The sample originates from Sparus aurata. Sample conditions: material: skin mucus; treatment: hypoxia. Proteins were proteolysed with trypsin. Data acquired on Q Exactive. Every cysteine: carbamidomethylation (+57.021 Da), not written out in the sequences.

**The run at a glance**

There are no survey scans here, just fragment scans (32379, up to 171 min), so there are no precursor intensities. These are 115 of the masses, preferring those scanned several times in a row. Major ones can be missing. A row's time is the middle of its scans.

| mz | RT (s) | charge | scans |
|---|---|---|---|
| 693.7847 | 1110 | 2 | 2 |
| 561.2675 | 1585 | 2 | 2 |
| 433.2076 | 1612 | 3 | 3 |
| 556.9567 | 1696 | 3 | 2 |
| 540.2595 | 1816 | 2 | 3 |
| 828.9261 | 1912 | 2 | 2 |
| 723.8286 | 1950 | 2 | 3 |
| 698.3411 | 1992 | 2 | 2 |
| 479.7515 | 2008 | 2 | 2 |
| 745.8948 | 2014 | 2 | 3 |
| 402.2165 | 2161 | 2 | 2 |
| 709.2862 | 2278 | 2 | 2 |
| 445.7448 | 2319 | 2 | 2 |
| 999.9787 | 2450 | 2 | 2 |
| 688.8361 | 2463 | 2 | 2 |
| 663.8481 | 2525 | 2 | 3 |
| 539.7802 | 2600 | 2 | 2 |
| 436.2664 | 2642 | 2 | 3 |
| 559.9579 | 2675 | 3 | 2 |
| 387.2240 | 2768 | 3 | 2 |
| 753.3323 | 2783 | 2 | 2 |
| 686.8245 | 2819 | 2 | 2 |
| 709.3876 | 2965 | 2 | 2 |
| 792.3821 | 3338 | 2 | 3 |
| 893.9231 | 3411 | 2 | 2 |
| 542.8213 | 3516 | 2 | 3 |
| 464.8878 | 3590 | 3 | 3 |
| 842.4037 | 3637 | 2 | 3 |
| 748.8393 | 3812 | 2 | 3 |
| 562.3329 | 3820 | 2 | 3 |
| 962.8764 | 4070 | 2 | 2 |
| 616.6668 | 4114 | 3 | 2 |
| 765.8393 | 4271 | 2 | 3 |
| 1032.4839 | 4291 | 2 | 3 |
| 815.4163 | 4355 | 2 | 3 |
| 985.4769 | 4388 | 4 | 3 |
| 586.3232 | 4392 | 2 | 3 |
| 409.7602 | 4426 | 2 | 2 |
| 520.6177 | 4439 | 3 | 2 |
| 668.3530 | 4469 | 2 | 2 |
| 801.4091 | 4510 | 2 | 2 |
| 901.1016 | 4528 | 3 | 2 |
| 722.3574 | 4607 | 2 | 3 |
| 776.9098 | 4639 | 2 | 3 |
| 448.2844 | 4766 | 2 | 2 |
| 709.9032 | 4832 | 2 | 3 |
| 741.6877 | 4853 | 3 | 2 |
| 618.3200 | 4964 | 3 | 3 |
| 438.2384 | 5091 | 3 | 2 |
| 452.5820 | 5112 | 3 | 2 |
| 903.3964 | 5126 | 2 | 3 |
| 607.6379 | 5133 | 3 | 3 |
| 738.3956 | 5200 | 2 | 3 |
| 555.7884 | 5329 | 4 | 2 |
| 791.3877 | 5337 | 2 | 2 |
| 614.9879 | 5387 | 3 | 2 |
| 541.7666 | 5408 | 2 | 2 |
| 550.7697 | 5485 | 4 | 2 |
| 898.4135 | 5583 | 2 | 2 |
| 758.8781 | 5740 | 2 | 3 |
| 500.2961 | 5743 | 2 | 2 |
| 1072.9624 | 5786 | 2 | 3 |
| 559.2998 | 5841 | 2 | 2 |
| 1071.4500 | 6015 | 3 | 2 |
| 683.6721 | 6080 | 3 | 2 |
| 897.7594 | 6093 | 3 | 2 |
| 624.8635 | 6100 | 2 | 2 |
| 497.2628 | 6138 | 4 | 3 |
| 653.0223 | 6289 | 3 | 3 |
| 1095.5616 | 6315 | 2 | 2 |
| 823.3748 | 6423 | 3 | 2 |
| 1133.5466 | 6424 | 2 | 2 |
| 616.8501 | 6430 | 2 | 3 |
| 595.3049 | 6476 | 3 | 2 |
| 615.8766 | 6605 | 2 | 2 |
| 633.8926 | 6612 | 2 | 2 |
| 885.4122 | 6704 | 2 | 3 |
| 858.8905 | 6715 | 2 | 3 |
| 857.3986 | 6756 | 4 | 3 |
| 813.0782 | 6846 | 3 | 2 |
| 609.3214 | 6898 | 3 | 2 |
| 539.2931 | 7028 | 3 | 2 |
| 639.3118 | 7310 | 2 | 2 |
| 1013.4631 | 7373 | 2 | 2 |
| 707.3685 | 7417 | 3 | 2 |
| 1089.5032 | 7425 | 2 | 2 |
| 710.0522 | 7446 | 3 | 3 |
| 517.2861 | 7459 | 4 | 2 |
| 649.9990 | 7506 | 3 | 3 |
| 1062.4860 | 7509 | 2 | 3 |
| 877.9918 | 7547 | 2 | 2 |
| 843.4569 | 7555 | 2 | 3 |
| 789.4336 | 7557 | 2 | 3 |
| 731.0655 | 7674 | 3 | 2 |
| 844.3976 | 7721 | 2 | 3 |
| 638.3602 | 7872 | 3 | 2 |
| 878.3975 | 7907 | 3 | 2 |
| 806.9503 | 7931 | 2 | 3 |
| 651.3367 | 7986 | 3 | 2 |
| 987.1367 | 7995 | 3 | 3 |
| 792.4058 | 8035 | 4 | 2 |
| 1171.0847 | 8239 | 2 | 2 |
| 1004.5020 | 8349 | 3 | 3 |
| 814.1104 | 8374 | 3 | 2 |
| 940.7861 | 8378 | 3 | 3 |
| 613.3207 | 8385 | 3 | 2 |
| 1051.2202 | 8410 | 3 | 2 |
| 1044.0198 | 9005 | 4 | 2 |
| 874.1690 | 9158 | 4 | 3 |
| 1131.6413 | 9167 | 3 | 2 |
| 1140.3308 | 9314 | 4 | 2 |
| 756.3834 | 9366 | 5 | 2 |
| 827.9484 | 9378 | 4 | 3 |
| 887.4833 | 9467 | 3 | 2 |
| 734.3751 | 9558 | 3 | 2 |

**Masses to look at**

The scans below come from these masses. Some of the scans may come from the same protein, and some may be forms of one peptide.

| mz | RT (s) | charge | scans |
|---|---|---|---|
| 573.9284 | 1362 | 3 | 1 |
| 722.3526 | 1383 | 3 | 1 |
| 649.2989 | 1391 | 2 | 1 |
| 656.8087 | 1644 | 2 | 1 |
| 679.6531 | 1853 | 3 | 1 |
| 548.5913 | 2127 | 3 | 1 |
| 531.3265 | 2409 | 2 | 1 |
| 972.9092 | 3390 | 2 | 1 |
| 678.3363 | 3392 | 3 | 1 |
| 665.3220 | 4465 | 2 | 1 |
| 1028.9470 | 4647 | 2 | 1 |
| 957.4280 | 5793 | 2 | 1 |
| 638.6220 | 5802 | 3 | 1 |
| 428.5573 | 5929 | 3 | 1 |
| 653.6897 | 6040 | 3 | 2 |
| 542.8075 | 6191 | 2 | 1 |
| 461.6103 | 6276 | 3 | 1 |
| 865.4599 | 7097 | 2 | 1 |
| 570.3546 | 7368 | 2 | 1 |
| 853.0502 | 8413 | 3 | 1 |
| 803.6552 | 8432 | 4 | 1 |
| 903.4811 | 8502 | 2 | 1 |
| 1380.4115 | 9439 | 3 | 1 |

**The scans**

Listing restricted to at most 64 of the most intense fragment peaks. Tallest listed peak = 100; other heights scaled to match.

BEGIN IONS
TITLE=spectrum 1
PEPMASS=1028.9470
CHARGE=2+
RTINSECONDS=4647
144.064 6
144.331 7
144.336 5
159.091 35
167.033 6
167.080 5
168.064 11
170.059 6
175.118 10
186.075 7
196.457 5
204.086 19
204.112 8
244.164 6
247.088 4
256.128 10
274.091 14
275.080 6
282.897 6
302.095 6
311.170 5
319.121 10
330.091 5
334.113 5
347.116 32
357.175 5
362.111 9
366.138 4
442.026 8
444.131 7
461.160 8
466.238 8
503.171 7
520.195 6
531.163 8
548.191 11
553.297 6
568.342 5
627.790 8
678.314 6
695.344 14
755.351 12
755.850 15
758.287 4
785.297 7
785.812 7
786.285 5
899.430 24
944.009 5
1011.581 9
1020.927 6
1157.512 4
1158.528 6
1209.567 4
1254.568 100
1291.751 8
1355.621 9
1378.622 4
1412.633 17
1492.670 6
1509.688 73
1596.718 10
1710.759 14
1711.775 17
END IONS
Hits:
- WCNSPGTPEEGFTQYQR (firm)
Assigned peaks: {"159.09": "imm. W", "175.12": "y1", "256.13": "int PGT", "275.08": "int CN", "319.12": "a2", "347.12": "b2", "362.11": "int CNS", "444.13": "b3-NH3", "461.16": "b3", "466.24": "y3", "520.20": "a4", "531.16": "b4-NH3", "548.19": "b4", "627.79": "y10^2", "678.31": "y11^2", "695.34": "y5", "755.35": "y13^2", "755.85": "y13^2 13C", "785.30": "b7-H2O", "786.29": "b7-NH3", "899.43": "y7", "1157.51": "y9", "1254.57": "y10", "1355.62": "y11", "1412.63": "y12", "1492.67": "y13-NH3", "1509.69": "y13", "1596.72": "y14", "1710.76": "y15", "1711.78": "y15 13C"}

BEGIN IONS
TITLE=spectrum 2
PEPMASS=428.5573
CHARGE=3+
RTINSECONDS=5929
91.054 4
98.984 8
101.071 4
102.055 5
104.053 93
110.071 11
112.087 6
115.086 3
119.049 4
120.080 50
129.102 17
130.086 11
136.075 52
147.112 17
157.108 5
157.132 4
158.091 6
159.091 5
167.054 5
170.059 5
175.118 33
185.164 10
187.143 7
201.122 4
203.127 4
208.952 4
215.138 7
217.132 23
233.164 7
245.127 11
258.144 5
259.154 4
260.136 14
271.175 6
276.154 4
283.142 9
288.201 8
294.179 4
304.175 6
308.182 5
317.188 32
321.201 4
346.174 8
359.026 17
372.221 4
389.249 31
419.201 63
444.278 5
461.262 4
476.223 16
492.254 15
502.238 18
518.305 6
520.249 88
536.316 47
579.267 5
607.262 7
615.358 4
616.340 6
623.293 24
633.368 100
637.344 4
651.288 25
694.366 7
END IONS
Hits:
- RFDTMPFTLR (firm)
Assigned peaks: {"104.05": "imm. M", "112.09": "imm. R-NH3", "120.08": "imm. F", "157.11": "y1-H2O", "158.09": "y1-NH3", "175.12": "y1", "187.14": "int TL-CO", "215.14": "int TL", "217.13": "int PF-CO", "245.13": "int PF", "271.18": "y2-NH3", "288.20": "y2", "304.18": "b2", "308.18": "y5-H2O^2", "317.19": "y5^2", "346.17": "int PFT", "372.22": "y3-NH3", "389.25": "y3", "419.20": "b3", "492.25": "a4", "502.24": "b4-H2O", "518.31": "y4-H2O", "520.25": "b4", "536.32": "y4", "615.36": "y5-H2O", "616.34": "y5-NH3", "623.29": "a5", "633.37": "y5", "651.29": "b5"}

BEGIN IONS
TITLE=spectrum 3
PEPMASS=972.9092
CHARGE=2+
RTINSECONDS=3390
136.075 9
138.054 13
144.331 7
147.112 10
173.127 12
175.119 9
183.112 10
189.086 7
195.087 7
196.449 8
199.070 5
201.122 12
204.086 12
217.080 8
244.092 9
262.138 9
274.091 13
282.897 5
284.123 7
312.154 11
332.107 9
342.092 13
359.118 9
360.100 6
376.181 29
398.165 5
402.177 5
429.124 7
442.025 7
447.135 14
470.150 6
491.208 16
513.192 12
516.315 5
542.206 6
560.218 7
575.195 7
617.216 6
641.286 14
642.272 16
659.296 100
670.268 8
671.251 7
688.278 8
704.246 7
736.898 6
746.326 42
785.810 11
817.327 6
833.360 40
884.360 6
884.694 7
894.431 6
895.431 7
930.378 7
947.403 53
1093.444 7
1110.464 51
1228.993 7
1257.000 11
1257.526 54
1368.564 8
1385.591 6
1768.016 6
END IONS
Hits:
- MSEKDPFYNSSPADNDK (good)
Assigned peaks: {"136.08": "imm. Y", "147.11": "y1", "189.09": "int SE-CO", "199.07": "int SE-H2O", "217.08": "int SE", "262.14": "y2", "284.12": "int PAD", "376.18": "y3", "398.17": "int PADN", "491.21": "y4", "513.19": "int PADND", "641.29": "y6-H2O", "642.27": "y6-NH3", "659.30": "y6", "746.33": "y7", "833.36": "y8", "930.38": "y9-NH3", "947.40": "y9", "1093.44": "y10-NH3", "1110.46": "y10", "1257.53": "y11"}

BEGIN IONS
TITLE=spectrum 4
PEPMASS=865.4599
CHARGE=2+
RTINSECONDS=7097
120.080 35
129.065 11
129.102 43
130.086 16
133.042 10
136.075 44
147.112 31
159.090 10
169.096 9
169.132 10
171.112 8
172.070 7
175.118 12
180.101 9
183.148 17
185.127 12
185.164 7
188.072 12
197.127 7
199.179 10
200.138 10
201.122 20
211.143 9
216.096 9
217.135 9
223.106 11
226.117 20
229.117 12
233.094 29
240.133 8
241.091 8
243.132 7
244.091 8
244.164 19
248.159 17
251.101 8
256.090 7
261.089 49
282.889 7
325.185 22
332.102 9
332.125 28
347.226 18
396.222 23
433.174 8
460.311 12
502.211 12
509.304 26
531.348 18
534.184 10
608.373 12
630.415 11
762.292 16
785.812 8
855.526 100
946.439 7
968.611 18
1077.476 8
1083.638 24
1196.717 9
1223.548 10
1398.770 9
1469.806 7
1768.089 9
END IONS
Hits:
- MEASDLDIPQVAIVTK (firm)
Assigned peaks: {"129.10": "y1-H2O", "130.09": "y1-NH3", "147.11": "y1", "171.11": "int VA", "183.15": "int IP-CO", "185.13": "int AI", "201.12": "int VT", "211.14": "int IP", "226.12": "int PQ", "229.12": "int DL", "233.09": "a2", "248.16": "y2", "261.09": "b2", "325.19": "int PQV", "332.13": "b3", "347.23": "y3", "396.22": "int PQVA", "460.31": "y4", "509.30": "int PQVAI", "531.35": "y5", "534.18": "b5", "608.37": "int PQVAIV", "630.42": "y6", "762.29": "b7", "855.53": "y8", "968.61": "y9", "1083.64": "y10", "1196.72": "y11", "1398.77": "y13", "1469.81": "y14"}

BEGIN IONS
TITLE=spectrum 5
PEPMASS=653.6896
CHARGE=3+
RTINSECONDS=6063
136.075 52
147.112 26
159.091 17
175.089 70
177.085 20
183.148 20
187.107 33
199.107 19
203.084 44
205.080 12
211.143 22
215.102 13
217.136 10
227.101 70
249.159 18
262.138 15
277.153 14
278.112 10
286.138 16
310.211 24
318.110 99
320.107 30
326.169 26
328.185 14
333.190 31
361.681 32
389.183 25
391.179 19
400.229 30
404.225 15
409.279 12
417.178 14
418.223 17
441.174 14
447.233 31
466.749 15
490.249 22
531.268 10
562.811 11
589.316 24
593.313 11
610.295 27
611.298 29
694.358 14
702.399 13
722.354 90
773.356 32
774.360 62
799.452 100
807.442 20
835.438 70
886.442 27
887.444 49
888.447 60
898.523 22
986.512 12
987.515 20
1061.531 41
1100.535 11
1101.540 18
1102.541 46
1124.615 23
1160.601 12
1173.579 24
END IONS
Hits:
- GHRIEEIPEVPLVVEDK (firm)
Assigned peaks: {"147.11": "y1", "262.14": "y2", "310.21": "int VPL", "326.17": "int PEV", "328.19": "int VVE", "361.68": "b6^2", "391.18": "y3", "400.23": "y7^2", "409.28": "int VPLV", "418.22": "b7^2", "466.75": "b8^2", "490.25": "y4", "531.27": "b9^2", "562.81": "y10^2", "589.32": "y5", "593.31": "b5", "694.36": "a6", "702.40": "y6", "722.35": "b6", "799.45": "y7", "807.44": "a7", "835.44": "b7", "898.52": "y8", "1061.53": "b9", "1124.62": "y10", "1160.60": "b10"}

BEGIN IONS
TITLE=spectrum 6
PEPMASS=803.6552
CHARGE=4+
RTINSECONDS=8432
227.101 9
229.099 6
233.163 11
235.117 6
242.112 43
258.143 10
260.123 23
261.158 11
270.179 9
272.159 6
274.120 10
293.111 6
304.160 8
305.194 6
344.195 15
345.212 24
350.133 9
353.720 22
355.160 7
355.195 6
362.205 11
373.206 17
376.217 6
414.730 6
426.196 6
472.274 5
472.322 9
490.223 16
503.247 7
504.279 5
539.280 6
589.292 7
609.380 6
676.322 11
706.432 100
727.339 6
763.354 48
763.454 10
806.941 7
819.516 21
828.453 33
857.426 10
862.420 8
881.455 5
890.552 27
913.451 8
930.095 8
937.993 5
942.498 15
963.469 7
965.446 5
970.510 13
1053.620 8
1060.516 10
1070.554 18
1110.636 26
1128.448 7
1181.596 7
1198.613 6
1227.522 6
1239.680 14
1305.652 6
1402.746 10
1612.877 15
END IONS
Hits: none found

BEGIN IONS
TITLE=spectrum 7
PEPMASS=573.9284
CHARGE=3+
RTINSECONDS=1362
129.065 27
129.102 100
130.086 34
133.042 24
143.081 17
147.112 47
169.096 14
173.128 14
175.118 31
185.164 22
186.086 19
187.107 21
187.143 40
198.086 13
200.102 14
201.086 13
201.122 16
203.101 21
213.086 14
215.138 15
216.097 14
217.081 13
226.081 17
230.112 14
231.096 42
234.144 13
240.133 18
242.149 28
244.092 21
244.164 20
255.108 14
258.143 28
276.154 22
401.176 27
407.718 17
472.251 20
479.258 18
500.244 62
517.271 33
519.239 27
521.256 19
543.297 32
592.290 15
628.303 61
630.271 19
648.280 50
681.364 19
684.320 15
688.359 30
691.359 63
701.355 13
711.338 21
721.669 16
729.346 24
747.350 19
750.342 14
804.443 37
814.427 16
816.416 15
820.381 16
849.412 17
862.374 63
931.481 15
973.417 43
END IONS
Hits:
- DREVQTEDVENEEK (firm)
Assigned peaks: {"129.10": "y1-H2O", "130.09": "y1-NH3", "147.11": "y1", "203.10": "y3^2", "255.11": "b2-NH3", "258.14": "y2-H2O", "276.15": "y2", "401.18": "b3", "472.25": "a4", "500.24": "b4", "519.24": "y4", "628.30": "b5", "630.27": "y5-H2O", "648.28": "y5", "701.36": "a6", "711.34": "b6-H2O", "729.35": "b6", "747.35": "y6", "862.37": "y7", "973.42": "b8"}

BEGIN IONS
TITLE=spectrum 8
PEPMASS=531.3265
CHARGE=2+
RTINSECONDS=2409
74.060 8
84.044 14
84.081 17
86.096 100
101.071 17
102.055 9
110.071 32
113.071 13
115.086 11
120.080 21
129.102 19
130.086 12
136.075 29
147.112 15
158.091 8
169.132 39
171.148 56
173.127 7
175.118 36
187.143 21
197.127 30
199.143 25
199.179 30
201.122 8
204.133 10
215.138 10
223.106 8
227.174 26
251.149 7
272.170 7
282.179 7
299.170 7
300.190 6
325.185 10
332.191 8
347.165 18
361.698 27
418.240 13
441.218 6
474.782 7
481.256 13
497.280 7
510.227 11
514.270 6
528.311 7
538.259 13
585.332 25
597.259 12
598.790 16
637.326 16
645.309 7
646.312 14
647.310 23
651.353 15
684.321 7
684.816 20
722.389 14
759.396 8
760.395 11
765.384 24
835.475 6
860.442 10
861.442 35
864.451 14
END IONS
Hits:
- ILLHGPVGAGK (firm)
Assigned peaks: {"84.08": "imm. K-NH3", "86.10": "imm. L/I", "110.07": "imm. H", "129.10": "y1-H2O", "130.09": "y1-NH3", "147.11": "y1", "199.18": "a2", "204.13": "y2", "227.17": "b2", "325.19": "int PVGA", "332.19": "y4", "361.70": "y8^2", "418.24": "y9^2", "474.78": "y10^2", "528.31": "y6", "585.33": "y7", "722.39": "y8", "835.48": "y9"}
Likely co-fragmented peptide: VPVQVAYER (2+), giving y1 175.12, b2 197.13, y4 538.26, y5 637.33, y6 765.38, y7 864.45

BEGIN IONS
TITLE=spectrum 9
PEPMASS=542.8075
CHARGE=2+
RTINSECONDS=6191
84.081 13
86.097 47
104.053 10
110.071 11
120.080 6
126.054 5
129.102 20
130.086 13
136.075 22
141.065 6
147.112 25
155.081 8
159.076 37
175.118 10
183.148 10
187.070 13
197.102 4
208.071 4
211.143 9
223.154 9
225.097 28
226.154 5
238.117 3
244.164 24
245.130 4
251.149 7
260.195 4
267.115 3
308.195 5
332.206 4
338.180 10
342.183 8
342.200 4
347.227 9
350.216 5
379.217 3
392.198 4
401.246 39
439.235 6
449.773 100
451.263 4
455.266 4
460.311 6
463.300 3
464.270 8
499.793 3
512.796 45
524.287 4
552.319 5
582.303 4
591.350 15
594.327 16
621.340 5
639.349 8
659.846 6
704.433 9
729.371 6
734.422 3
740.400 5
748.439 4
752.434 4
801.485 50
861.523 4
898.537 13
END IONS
Hits:
- DAPPIMISLK (firm)
Assigned peaks: {"84.08": "imm. K-NH3", "86.10": "imm. L/I", "104.05": "imm. M", "129.10": "y1-H2O", "130.09": "y1-NH3", "147.11": "y1", "159.08": "a2", "183.15": "int PI-CO", "187.07": "b2", "211.14": "int PI", "245.13": "int IM", "260.20": "y2", "308.20": "int PPI", "342.18": "int PIM", "347.23": "y3", "401.25": "y7^2", "439.24": "int PPIM", "449.77": "y8^2", "455.27": "int PIMI", "460.31": "y4", "552.32": "int PPIMI", "591.35": "y5", "639.35": "int PPIMIS", "704.43": "y6", "801.49": "y7", "898.54": "y8"}

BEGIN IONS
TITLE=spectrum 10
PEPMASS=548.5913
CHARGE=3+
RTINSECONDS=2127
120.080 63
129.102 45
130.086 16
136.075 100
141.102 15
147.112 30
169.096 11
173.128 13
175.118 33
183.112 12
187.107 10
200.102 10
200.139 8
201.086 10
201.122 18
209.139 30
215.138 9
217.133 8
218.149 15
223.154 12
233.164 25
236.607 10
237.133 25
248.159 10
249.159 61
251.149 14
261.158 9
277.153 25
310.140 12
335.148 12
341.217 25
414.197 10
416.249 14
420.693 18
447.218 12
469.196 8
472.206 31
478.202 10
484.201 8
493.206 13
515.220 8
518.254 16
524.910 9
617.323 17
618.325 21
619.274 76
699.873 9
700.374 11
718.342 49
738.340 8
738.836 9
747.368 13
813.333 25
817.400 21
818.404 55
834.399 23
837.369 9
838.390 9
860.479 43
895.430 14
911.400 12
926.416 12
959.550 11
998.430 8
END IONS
Hits:
- APGKDDDNIVFHCR (firm)
Assigned peaks: {"120.08": "imm. F", "141.10": "a2", "169.10": "b2", "175.12": "y1", "236.61": "y3^2", "310.14": "y4^2", "335.15": "y2", "472.21": "y3", "524.91": "y13^3", "619.27": "y4", "718.34": "y5", "738.34": "y12^2", "738.84": "y12^2 13C", "813.33": "b8", "926.42": "b9"}
Likely co-fragmented peptide: YLAEVAGGDAK (2+), giving y1 147.11, y2 218.15, b2 277.15, y5 447.22, y6 518.25, y7 617.32, y9 817.40

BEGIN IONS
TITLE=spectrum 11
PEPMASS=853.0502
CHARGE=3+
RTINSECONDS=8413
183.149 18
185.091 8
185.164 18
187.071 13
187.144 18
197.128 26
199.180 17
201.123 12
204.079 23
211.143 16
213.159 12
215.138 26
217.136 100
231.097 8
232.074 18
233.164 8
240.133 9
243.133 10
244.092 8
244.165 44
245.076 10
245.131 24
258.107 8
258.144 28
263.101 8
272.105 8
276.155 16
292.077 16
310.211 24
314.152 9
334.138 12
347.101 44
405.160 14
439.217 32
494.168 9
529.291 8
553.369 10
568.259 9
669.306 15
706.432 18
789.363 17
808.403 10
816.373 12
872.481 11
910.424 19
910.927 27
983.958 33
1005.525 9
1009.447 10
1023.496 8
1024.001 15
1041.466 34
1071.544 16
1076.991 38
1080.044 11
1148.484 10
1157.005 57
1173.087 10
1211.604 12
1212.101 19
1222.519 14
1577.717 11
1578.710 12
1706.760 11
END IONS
Hits:
- IMCADFLENNYDRVFTEYEK (firm)
Assigned peaks: {"187.07": "int AD", "204.08": "int CA-CO", "215.14": "int LE-CO", "217.14": "a2", "231.10": "int TE", "232.07": "int CA", "243.13": "int LE", "244.09": "int EN", "245.13": "b2", "258.14": "y2-H2O", "263.10": "int DF", "276.16": "y2", "292.08": "int MC", "334.14": "int ADF", "347.10": "int CAD", "405.16": "b3", "439.22": "y3", "494.17": "int CADF", "568.26": "y4", "669.31": "y5", "789.36": "y12^2", "816.37": "y6", "910.42": "y14^2", "910.93": "y14^2 13C", "983.96": "y15^2", "1041.47": "y16^2", "1071.54": "y8", "1076.99": "y17^2", "1148.48": "y18-NH3^2", "1157.01": "y18^2", "1222.52": "y19^2", "1577.72": "y12", "1578.71": "y12 13C", "1706.76": "y13"}

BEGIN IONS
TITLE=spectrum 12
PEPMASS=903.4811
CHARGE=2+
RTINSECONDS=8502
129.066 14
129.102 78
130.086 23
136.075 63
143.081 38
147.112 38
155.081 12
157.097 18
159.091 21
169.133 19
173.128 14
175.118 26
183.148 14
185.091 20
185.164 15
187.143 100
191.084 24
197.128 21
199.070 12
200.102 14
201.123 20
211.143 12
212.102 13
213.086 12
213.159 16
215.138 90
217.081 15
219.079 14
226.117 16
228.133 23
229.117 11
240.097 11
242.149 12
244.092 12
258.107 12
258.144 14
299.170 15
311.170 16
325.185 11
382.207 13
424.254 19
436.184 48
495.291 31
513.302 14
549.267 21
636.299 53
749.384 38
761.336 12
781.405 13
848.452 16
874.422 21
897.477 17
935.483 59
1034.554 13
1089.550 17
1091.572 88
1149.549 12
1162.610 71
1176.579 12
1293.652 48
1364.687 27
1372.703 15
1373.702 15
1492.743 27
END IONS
Hits:
- TIVGAAMAGVSVLSLCEK (firm)
Assigned peaks: {"129.07": "int GA", "129.10": "y1-H2O", "130.09": "y1-NH3", "143.08": "int AA", "147.11": "y1", "157.10": "int VG", "173.13": "int LS-CO", "185.16": "int IV-CO", "187.14": "a2", "197.13": "b2-H2O", "200.10": "int GAA", "201.12": "int LS", "213.16": "int IV", "215.14": "b2", "228.13": "int VGA", "258.14": "y2-H2O", "299.17": "int VGAA", "424.25": "b5-H2O", "436.18": "y3", "495.29": "b6-H2O", "513.30": "b6", "549.27": "y4", "636.30": "y5", "749.38": "y6", "848.45": "y7", "935.48": "y8", "1034.55": "y9", "1091.57": "y10", "1162.61": "y11", "1293.65": "y12", "1364.69": "y13", "1492.74": "y15"}

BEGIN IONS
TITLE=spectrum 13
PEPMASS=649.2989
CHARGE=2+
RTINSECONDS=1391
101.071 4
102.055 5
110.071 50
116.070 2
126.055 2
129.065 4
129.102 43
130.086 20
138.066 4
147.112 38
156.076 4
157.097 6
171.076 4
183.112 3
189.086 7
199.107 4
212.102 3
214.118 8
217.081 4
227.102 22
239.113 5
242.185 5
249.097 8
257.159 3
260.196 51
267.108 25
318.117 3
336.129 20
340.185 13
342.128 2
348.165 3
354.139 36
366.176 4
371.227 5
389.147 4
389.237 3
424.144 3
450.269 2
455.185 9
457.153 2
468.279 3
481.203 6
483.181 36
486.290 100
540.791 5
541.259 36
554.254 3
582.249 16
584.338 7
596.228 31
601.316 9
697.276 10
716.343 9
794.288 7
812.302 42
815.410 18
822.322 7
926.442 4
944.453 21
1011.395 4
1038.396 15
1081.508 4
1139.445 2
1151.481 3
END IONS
Hits:
- SEHEVDDPELK (firm)
Assigned peaks: {"102.06": "imm. E", "110.07": "imm. H", "129.10": "y1-H2O", "130.09": "y1-NH3", "147.11": "y1", "189.09": "a2", "199.11": "int PE-CO", "217.08": "b2", "227.10": "int PE", "239.11": "int EH-CO", "242.19": "y2-H2O", "249.10": "int EH-H2O", "260.20": "y2", "267.11": "int EH", "336.13": "b3-H2O", "340.19": "int PEL", "342.13": "int DPE", "348.17": "int HEV-H2O", "354.14": "b3", "366.18": "int HEV", "371.23": "y3-H2O", "389.24": "y3", "455.19": "b8^2", "457.15": "int DDPE", "468.28": "y4-H2O", "481.20": "int HEVD", "483.18": "b4", "486.29": "y4", "541.26": "y9^2", "554.25": "a5", "582.25": "b5", "601.32": "y5", "697.28": "b6", "716.34": "y6", "794.29": "b7-H2O", "812.30": "b7", "815.41": "y7", "926.44": "y8-H2O", "944.45": "y8", "1038.40": "b9", "1081.51": "y9", "1151.48": "b10"}

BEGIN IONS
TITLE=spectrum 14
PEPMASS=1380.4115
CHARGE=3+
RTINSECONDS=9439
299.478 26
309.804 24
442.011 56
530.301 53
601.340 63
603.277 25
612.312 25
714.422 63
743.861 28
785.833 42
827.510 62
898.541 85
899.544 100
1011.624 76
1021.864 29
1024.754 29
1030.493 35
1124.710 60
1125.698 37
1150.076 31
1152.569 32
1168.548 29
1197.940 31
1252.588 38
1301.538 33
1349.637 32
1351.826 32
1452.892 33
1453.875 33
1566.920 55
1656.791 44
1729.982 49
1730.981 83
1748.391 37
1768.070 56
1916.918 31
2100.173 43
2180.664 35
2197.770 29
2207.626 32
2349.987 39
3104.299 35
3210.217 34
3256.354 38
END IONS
Hits:
- EILSGTGDKEPQTEAVAQLAQELYNTNLLIALIANLQR with an M+1 precursor (fair)
- EILSGTGDKEPQ(deam)TEAVAQLAQELYNTNLLIALIANLQR (speculative)
The 1 Da shift has two readings: isotope or deamidation.
Assigned peaks under the best match: {"530.30": "y4", "601.34": "y5", "714.42": "y6", "827.51": "y7", "898.54": "y8", "899.54": "y8 13C", "1011.62": "y9", "1030.49": "b10", "1124.71": "y10", "1351.83": "y12", "1452.89": "y13", "1566.92": "y14", "1729.98": "y15", "1730.98": "y15 13C", "2100.17": "y18"}

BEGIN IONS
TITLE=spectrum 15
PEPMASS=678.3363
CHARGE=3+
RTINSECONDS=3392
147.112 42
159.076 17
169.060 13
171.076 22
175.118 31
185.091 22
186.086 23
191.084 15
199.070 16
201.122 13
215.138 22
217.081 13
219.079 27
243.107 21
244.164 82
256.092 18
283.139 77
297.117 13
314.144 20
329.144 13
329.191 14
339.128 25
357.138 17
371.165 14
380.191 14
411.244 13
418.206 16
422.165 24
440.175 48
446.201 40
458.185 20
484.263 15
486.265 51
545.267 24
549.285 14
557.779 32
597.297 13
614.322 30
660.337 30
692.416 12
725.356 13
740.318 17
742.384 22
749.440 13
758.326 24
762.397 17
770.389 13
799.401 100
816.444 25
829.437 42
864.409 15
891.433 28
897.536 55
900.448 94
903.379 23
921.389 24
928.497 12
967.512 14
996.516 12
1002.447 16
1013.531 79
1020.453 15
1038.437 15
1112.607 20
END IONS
Hits:
- ESGTTPGQYVLTGQQGGQPK (firm)
Assigned peaks: {"147.11": "y1", "159.08": "int GT", "186.09": "int GQ", "199.07": "b2-H2O", "215.14": "int LT", "217.08": "b2", "243.11": "int QGG", "244.16": "y2", "256.09": "b3-H2O", "283.14": "int PGQ", "314.14": "int GQQ", "357.14": "b4-H2O", "371.17": "int GQQG", "446.20": "int PGQY", "458.19": "b5-H2O", "486.27": "y5", "545.27": "int PGQYV", "597.30": "y6-NH3", "614.32": "y6", "725.36": "y7-NH3", "740.32": "b8-H2O", "742.38": "y7", "758.33": "b8", "770.39": "y15-H2O^2", "799.40": "y8", "900.45": "y9", "903.38": "b9-H2O", "921.39": "b9", "1002.45": "b10-H2O", "1013.53": "y10", "1020.45": "b10", "1112.61": "y11"}

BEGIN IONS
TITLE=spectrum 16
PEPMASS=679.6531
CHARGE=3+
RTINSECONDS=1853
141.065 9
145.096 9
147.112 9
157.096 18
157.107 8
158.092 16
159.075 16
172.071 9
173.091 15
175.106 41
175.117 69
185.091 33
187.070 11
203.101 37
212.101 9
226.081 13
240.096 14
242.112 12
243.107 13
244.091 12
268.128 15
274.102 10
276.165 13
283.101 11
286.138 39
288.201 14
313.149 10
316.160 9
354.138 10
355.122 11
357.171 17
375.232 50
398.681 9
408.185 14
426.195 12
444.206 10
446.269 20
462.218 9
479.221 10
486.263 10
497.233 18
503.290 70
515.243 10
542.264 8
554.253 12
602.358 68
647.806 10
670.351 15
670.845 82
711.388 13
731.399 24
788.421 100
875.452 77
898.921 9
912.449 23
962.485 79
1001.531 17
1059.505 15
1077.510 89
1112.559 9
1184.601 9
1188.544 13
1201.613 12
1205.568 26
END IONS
Hits:
- TTTASAGNQQDSSGEVQSLR (firm)
Assigned peaks: {"141.07": "int AS-H2O", "145.10": "int TA-CO", "157.11": "y1-H2O", "158.09": "y1-NH3", "159.08": "int AS", "172.07": "int GN", "173.09": "int TA", "175.11": "a2", "175.12": "y1", "185.09": "b2-H2O", "187.07": "int GE", "203.10": "b2", "243.11": "int NQ", "244.09": "int QD", "274.10": "int SGE", "286.14": "b3-H2O", "288.20": "y2", "357.17": "b4-H2O", "375.23": "y3", "444.21": "b5-H2O", "462.22": "b5", "486.26": "y4-NH3", "503.29": "y4", "515.24": "b6-H2O", "602.36": "y5", "731.40": "y6", "788.42": "y7", "875.45": "y8", "962.49": "y9", "1059.51": "y10-H2O", "1077.51": "y10", "1188.54": "y11-NH3", "1205.57": "y11"}

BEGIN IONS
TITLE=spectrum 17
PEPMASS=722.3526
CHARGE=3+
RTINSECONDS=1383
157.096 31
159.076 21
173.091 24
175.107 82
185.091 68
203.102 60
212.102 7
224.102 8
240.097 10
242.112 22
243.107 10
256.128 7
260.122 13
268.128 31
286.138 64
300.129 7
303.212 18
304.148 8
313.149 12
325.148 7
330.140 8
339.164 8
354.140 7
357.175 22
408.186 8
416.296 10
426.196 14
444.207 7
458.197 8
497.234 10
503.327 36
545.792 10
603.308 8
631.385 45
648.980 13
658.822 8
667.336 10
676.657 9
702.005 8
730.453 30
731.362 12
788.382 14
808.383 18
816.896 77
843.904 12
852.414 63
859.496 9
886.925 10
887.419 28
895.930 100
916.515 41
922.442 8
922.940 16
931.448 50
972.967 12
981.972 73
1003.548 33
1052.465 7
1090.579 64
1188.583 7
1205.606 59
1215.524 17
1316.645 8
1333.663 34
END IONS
Relative to scan 16, the neutral mass is about 128.10 Da heavier. Recurring here: that scan's b2. Shifted by that mass: that scan's y1 to 303.21 (y2 here), y2 to 416.30 (y3 here), y3 to 503.33 (y4 here), y4 to 631.39 (y5 here), y5 to 730.45 (y6 here).
Hits:
- TTTASAGNQQDSSGEVQSLRK (firm)
Assigned peaks: {"159.08": "int AS", "173.09": "int TA", "175.11": "a2", "185.09": "b2-H2O", "203.10": "b2", "242.11": "int TAS-H2O", "243.11": "int NQ", "260.12": "int TAS", "286.14": "b3-H2O", "300.13": "int GNQ", "303.21": "y2", "304.15": "b3", "330.14": "int SAGN", "357.18": "b4-H2O", "416.30": "y3", "444.21": "b5-H2O", "503.33": "y4", "545.79": "y10^2", "603.31": "y11^2", "631.39": "y5", "658.82": "y12-NH3^2", "667.34": "y12^2", "730.45": "y6", "731.36": "y13^2", "788.38": "y14^2", "808.38": "y15-NH3^2", "816.90": "y15^2", "843.90": "y16-NH3^2", "852.41": "y16^2", "859.50": "y7", "886.93": "y17-H2O^2", "887.42": "y17-NH3^2", "895.93": "y17^2", "916.52": "y8", "922.44": "y18-H2O^2", "922.94": "y18-NH3^2", "931.45": "y18^2", "972.97": "y19-H2O^2", "981.97": "y19^2", "1003.55": "y9", "1090.58": "y10", "1188.58": "y11-NH3", "1205.61": "y11", "1316.65": "y12-NH3", "1333.66": "y12"}

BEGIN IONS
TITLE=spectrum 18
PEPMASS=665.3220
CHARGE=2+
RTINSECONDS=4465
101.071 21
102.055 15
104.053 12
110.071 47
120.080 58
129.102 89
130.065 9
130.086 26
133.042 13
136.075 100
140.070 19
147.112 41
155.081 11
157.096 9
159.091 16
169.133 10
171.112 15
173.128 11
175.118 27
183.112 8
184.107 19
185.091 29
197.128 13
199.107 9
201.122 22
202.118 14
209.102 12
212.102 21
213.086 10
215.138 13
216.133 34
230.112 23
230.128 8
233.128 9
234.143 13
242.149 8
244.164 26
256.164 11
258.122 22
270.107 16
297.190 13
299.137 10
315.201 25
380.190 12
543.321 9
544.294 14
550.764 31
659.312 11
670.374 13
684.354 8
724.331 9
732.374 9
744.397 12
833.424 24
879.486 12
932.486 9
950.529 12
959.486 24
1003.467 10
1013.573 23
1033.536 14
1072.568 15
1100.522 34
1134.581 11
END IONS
Hits:
- QTPGDFSSLYSK (good)
Assigned peaks: {"101.07": "a1", "120.08": "imm. F", "129.10": "y1-H2O", "130.09": "y1-NH3", "136.08": "imm. Y", "147.11": "y1", "202.12": "a2", "212.10": "b2-H2O", "213.09": "b2-NH3", "216.13": "y2-H2O", "230.11": "b2", "234.14": "y2", "270.11": "int PGD", "550.76": "y10^2", "684.35": "y6", "1003.47": "y9", "1100.52": "y10"}
Likely co-fragmented peptide: VPTTVTNAVSWR (2+), giving y1 175.12, b2 197.13, y6 732.37, y7 833.42, y8 932.49, y9 1033.54, y10 1134.58

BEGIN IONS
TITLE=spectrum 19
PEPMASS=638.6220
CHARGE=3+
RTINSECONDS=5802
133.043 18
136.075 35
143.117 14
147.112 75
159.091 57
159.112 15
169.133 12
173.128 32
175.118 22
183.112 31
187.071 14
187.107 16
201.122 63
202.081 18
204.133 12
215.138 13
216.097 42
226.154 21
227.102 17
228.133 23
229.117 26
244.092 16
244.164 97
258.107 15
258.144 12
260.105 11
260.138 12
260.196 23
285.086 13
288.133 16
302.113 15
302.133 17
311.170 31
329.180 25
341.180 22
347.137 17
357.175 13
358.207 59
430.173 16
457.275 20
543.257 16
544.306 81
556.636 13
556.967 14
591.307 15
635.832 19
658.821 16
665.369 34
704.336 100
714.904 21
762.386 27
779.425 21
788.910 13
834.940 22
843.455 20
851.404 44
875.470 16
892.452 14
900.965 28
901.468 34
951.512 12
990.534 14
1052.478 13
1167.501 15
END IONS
Hits:
- ISQMTWDSNFCSVNPK (firm)
Assigned peaks: {"133.04": "imm. C(cam)", "147.11": "y1", "159.09": "imm. W", "159.11": "int SV-CO", "173.13": "a2", "183.11": "b2-H2O", "187.11": "int SV", "201.12": "b2", "202.08": "int SN", "216.10": "int SQ", "226.15": "y2-H2O", "244.16": "y2", "260.11": "int QM", "260.14": "int TW-CO", "288.13": "int TW", "302.11": "int WD", "311.17": "b3-H2O", "329.18": "b3", "341.18": "y3-NH3", "347.14": "int SQM", "358.21": "y3", "457.28": "y4", "543.26": "b5-H2O", "544.31": "y5", "704.34": "y6", "851.40": "y7", "1052.48": "y9", "1167.50": "y10"}

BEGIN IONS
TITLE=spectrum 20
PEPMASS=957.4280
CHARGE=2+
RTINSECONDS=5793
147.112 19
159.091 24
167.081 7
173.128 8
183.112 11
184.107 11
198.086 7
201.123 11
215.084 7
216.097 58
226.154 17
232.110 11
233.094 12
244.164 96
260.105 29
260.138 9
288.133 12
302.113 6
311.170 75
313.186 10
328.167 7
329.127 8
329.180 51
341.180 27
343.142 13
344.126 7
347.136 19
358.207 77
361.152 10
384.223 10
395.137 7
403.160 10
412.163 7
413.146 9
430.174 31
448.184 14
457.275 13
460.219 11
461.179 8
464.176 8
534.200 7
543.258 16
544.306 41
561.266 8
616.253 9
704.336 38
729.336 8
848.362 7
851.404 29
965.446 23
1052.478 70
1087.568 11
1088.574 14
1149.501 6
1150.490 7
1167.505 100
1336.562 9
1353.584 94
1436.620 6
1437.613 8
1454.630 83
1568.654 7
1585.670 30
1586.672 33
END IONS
The same neutral mass as scan 19, at another charge and at about the same time. Shared peaks include scan 19's y2, y3, y4, y5, y6, y7, y9 and y10.
Hits:
- ISQMTWDSNFCSVNPK (firm)
Assigned peaks: {"147.11": "y1", "159.09": "imm. W", "173.13": "a2", "183.11": "b2-H2O", "198.09": "int SQ-H2O", "201.12": "b2", "215.08": "int MT-H2O", "216.10": "int SQ", "226.15": "y2-H2O", "232.11": "int QM-CO", "233.09": "int MT", "244.16": "y2", "260.11": "int QM", "260.14": "int TW-CO", "288.13": "int TW", "302.11": "int WD", "311.17": "b3-H2O", "329.13": "int SQM-H2O", "329.18": "b3", "341.18": "y3-NH3", "343.14": "int QMT-H2O", "347.14": "int SQM", "358.21": "y3", "361.15": "int QMT", "395.14": "int FCS", "403.16": "int TWD", "448.18": "int SQMT", "457.28": "y4", "460.22": "b4", "461.18": "int CSVN", "464.18": "int DSNF", "534.20": "int MTWD", "543.26": "b5-H2O", "544.31": "y5", "561.27": "b5", "704.34": "y6", "729.34": "b6-H2O", "848.36": "y14-H2O^2", "851.40": "y7", "965.45": "y8", "1052.48": "y9", "1149.50": "y10-H2O", "1167.51": "y10", "1336.56": "y11-NH3", "1353.58": "y11", "1436.62": "y12-H2O", "1437.61": "y12-NH3", "1454.63": "y12", "1568.65": "y13-NH3", "1585.67": "y13", "1586.67": "y13 13C"}

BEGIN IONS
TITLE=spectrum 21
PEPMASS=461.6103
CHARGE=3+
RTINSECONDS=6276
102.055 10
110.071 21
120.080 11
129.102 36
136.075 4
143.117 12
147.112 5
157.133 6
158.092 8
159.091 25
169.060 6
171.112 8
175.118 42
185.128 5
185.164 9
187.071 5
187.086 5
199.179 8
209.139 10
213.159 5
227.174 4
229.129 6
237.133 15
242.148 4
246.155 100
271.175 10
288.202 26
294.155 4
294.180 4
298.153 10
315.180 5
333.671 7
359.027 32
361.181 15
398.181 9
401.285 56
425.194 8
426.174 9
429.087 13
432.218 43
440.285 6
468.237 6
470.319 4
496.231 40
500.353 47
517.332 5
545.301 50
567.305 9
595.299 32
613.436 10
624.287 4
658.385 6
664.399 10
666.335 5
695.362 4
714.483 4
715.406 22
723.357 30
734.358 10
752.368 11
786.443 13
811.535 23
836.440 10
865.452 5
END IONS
Hits:
- EGAWKPTLVILR (firm)
Assigned peaks: {"102.06": "a1", "158.09": "y1-NH3", "159.09": "imm. W", "169.06": "b2-H2O", "175.12": "y1", "187.07": "b2", "271.18": "y2-NH3", "288.20": "y2", "401.29": "y3", "426.17": "b4-H2O", "440.29": "int KPTL", "470.32": "y8^2", "500.35": "y4", "613.44": "y5", "714.48": "y6", "752.37": "b7-H2O", "811.54": "y7", "865.45": "b8-H2O"}
Likely co-fragmented peptide: HVGMAVAGLLADAR (3+), giving b2 237.13, y2 246.16, b3 294.16, y3 361.18, b4 425.19, y4 432.22, b5 496.23, y5 545.30, b6 595.30, y6 658.39, b7 666.34, y7 715.41, b8 723.36, y8 786.44, b9 836.44

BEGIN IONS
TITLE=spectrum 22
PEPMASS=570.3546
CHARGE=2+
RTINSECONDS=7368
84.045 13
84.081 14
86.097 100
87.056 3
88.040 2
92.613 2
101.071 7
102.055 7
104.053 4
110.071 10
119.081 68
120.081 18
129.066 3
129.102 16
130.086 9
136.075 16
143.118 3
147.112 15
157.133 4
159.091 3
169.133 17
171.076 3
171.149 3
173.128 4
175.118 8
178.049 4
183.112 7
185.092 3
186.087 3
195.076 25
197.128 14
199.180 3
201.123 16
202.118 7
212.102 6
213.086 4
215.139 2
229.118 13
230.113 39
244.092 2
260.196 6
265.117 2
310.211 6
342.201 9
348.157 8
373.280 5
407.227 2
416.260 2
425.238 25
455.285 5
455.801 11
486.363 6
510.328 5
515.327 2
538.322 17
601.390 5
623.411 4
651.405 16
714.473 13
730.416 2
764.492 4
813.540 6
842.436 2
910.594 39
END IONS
Hits:
- TQPVLDILLK (firm)
Assigned peaks: {"84.05": "imm. Q-NH3", "84.08": "imm. K-NH3", "86.10": "imm. L/I", "88.04": "imm. D", "101.07": "imm. Q", "129.10": "y1-H2O", "130.09": "y1-NH3", "147.11": "y1", "202.12": "a2", "212.10": "b2-H2O", "213.09": "b2-NH3", "230.11": "b2", "260.20": "y2", "310.21": "int PVL", "342.20": "int LDI", "373.28": "y3", "425.24": "int PVLD", "455.29": "int LDIL", "455.80": "y8^2", "486.36": "y4", "538.32": "int PVLDI", "601.39": "y5", "651.41": "int PVLDIL", "714.47": "y6", "813.54": "y7", "910.59": "y8"}

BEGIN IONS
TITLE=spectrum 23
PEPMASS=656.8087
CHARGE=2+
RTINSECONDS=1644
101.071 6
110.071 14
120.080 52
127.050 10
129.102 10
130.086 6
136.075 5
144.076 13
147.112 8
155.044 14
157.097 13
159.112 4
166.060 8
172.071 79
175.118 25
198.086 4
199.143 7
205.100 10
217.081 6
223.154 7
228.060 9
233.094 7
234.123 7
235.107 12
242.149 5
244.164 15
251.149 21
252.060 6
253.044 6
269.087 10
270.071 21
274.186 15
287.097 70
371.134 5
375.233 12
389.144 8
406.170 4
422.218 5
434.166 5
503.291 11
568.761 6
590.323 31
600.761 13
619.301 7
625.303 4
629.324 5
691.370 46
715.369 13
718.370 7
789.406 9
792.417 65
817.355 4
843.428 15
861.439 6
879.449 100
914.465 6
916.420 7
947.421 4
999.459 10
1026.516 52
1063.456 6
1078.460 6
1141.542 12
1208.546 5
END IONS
Hits:
- NGDFRWFENK (fair)
- NGDRFWFENK (speculative)
The order of two neighbouring residues is in doubt.
Assigned peaks under the best match: {"120.08": "imm. F", "129.10": "y1-H2O", "130.09": "y1-NH3", "144.08": "a2", "147.11": "y1", "155.04": "b2-NH3", "172.07": "b2", "269.09": "b3-H2O", "270.07": "b3-NH3", "287.10": "b3", "406.17": "a4", "434.17": "b4", "619.30": "int RWFE", "861.44": "y6-H2O", "879.45": "y6", "1026.52": "y7", "1141.54": "y8"}

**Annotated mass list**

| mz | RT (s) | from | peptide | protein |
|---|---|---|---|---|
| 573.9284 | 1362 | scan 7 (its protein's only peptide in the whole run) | DREVQTEDVENEEK | NBAS (rests on one peptide) |
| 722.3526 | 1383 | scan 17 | TTTASAGNQQDSSGEVQSLRK | coro1a |
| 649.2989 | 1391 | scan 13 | SEHEVDDPELK | pa2g4b |
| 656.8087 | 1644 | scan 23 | NGDFRWFENK (uncertain) | - |
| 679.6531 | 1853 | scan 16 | TTTASAGNQQDSSGEVQSLR | coro1a |
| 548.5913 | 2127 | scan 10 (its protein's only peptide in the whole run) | APGKDDDNIVFHCR | si:ch211-161h7.8 (rests on one peptide) |
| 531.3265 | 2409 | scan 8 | ILLHGPVGAGK | Interferon-induced protein 44-like (A0A671TXC7) |
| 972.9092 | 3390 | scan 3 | MSEKDPFYNSSPADNDK | Interferon-induced protein 44-like (A0A671TXC7) |
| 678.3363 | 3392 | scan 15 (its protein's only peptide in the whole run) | ESGTTPGQYVLTGQQGGQPK | SHC1 (rests on one peptide) |
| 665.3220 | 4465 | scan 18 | QTPGDFSSLYSK | gad3 |
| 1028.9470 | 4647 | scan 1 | WCNSPGTPEEGFTQYQR | THOC7 |
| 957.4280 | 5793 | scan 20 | ISQMTWDSNFCSVNPK | coro1a |
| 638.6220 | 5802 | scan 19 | ISQMTWDSNFCSVNPK | coro1a |
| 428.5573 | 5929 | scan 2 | RFDTMPFTLR | pa2g4b |
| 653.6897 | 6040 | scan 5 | GHRIEEIPEVPLVVEDK | RPL4 |
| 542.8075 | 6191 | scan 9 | DAPPIMISLK | coro1a |
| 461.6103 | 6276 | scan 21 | EGAWKPTLVILR | ARPC1B |
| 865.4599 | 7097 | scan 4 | MEASDLDIPQVAIVTK | a variant or close relative of Interferon-induced protein 44-like (A0A671TXC7) |
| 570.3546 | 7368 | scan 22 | TQPVLDILLK | cab39l1 |
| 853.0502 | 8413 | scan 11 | IMCADFLENNYDRVFTEYEK | cab39l1 |
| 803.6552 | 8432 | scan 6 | not assigned | - |
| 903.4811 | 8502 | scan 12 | TIVGAAMAGVSVLSLCEK | pa2g4b |
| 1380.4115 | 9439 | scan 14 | EILSGTGDKEPQTEAVAQLAQELYNTNLLIALIANLQR with an M+1 precursor (uncertain) | cab39l1 |

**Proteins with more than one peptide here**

- Scans 2, 12 and 13: 3 peptides of Proliferation-associated 2G4, b (pa2g4b, A0A671VN43). These scans cover residues 34-51, 272-281 and 345-355 of its 392 residues.
- Scans 3, 4 and 8: 3 peptides of Interferon-induced protein 44-like (LOC115574114, A0A671TXC7) or of its close relatives.
- Scans 9, 16, 17, 19 and 20: 4 peptides of Coronin (coro1a, A0A671Y936). These scans cover residues 30-45, 384-393 and 414-434 of its 457 residues.
- Scans 11, 14 and 22: 3 peptides of Calcium binding protein 39, like 1 (cab39l1, A0A671X367). These scans cover residues 52-89, 197-216 and 288-297 of its 342 residues.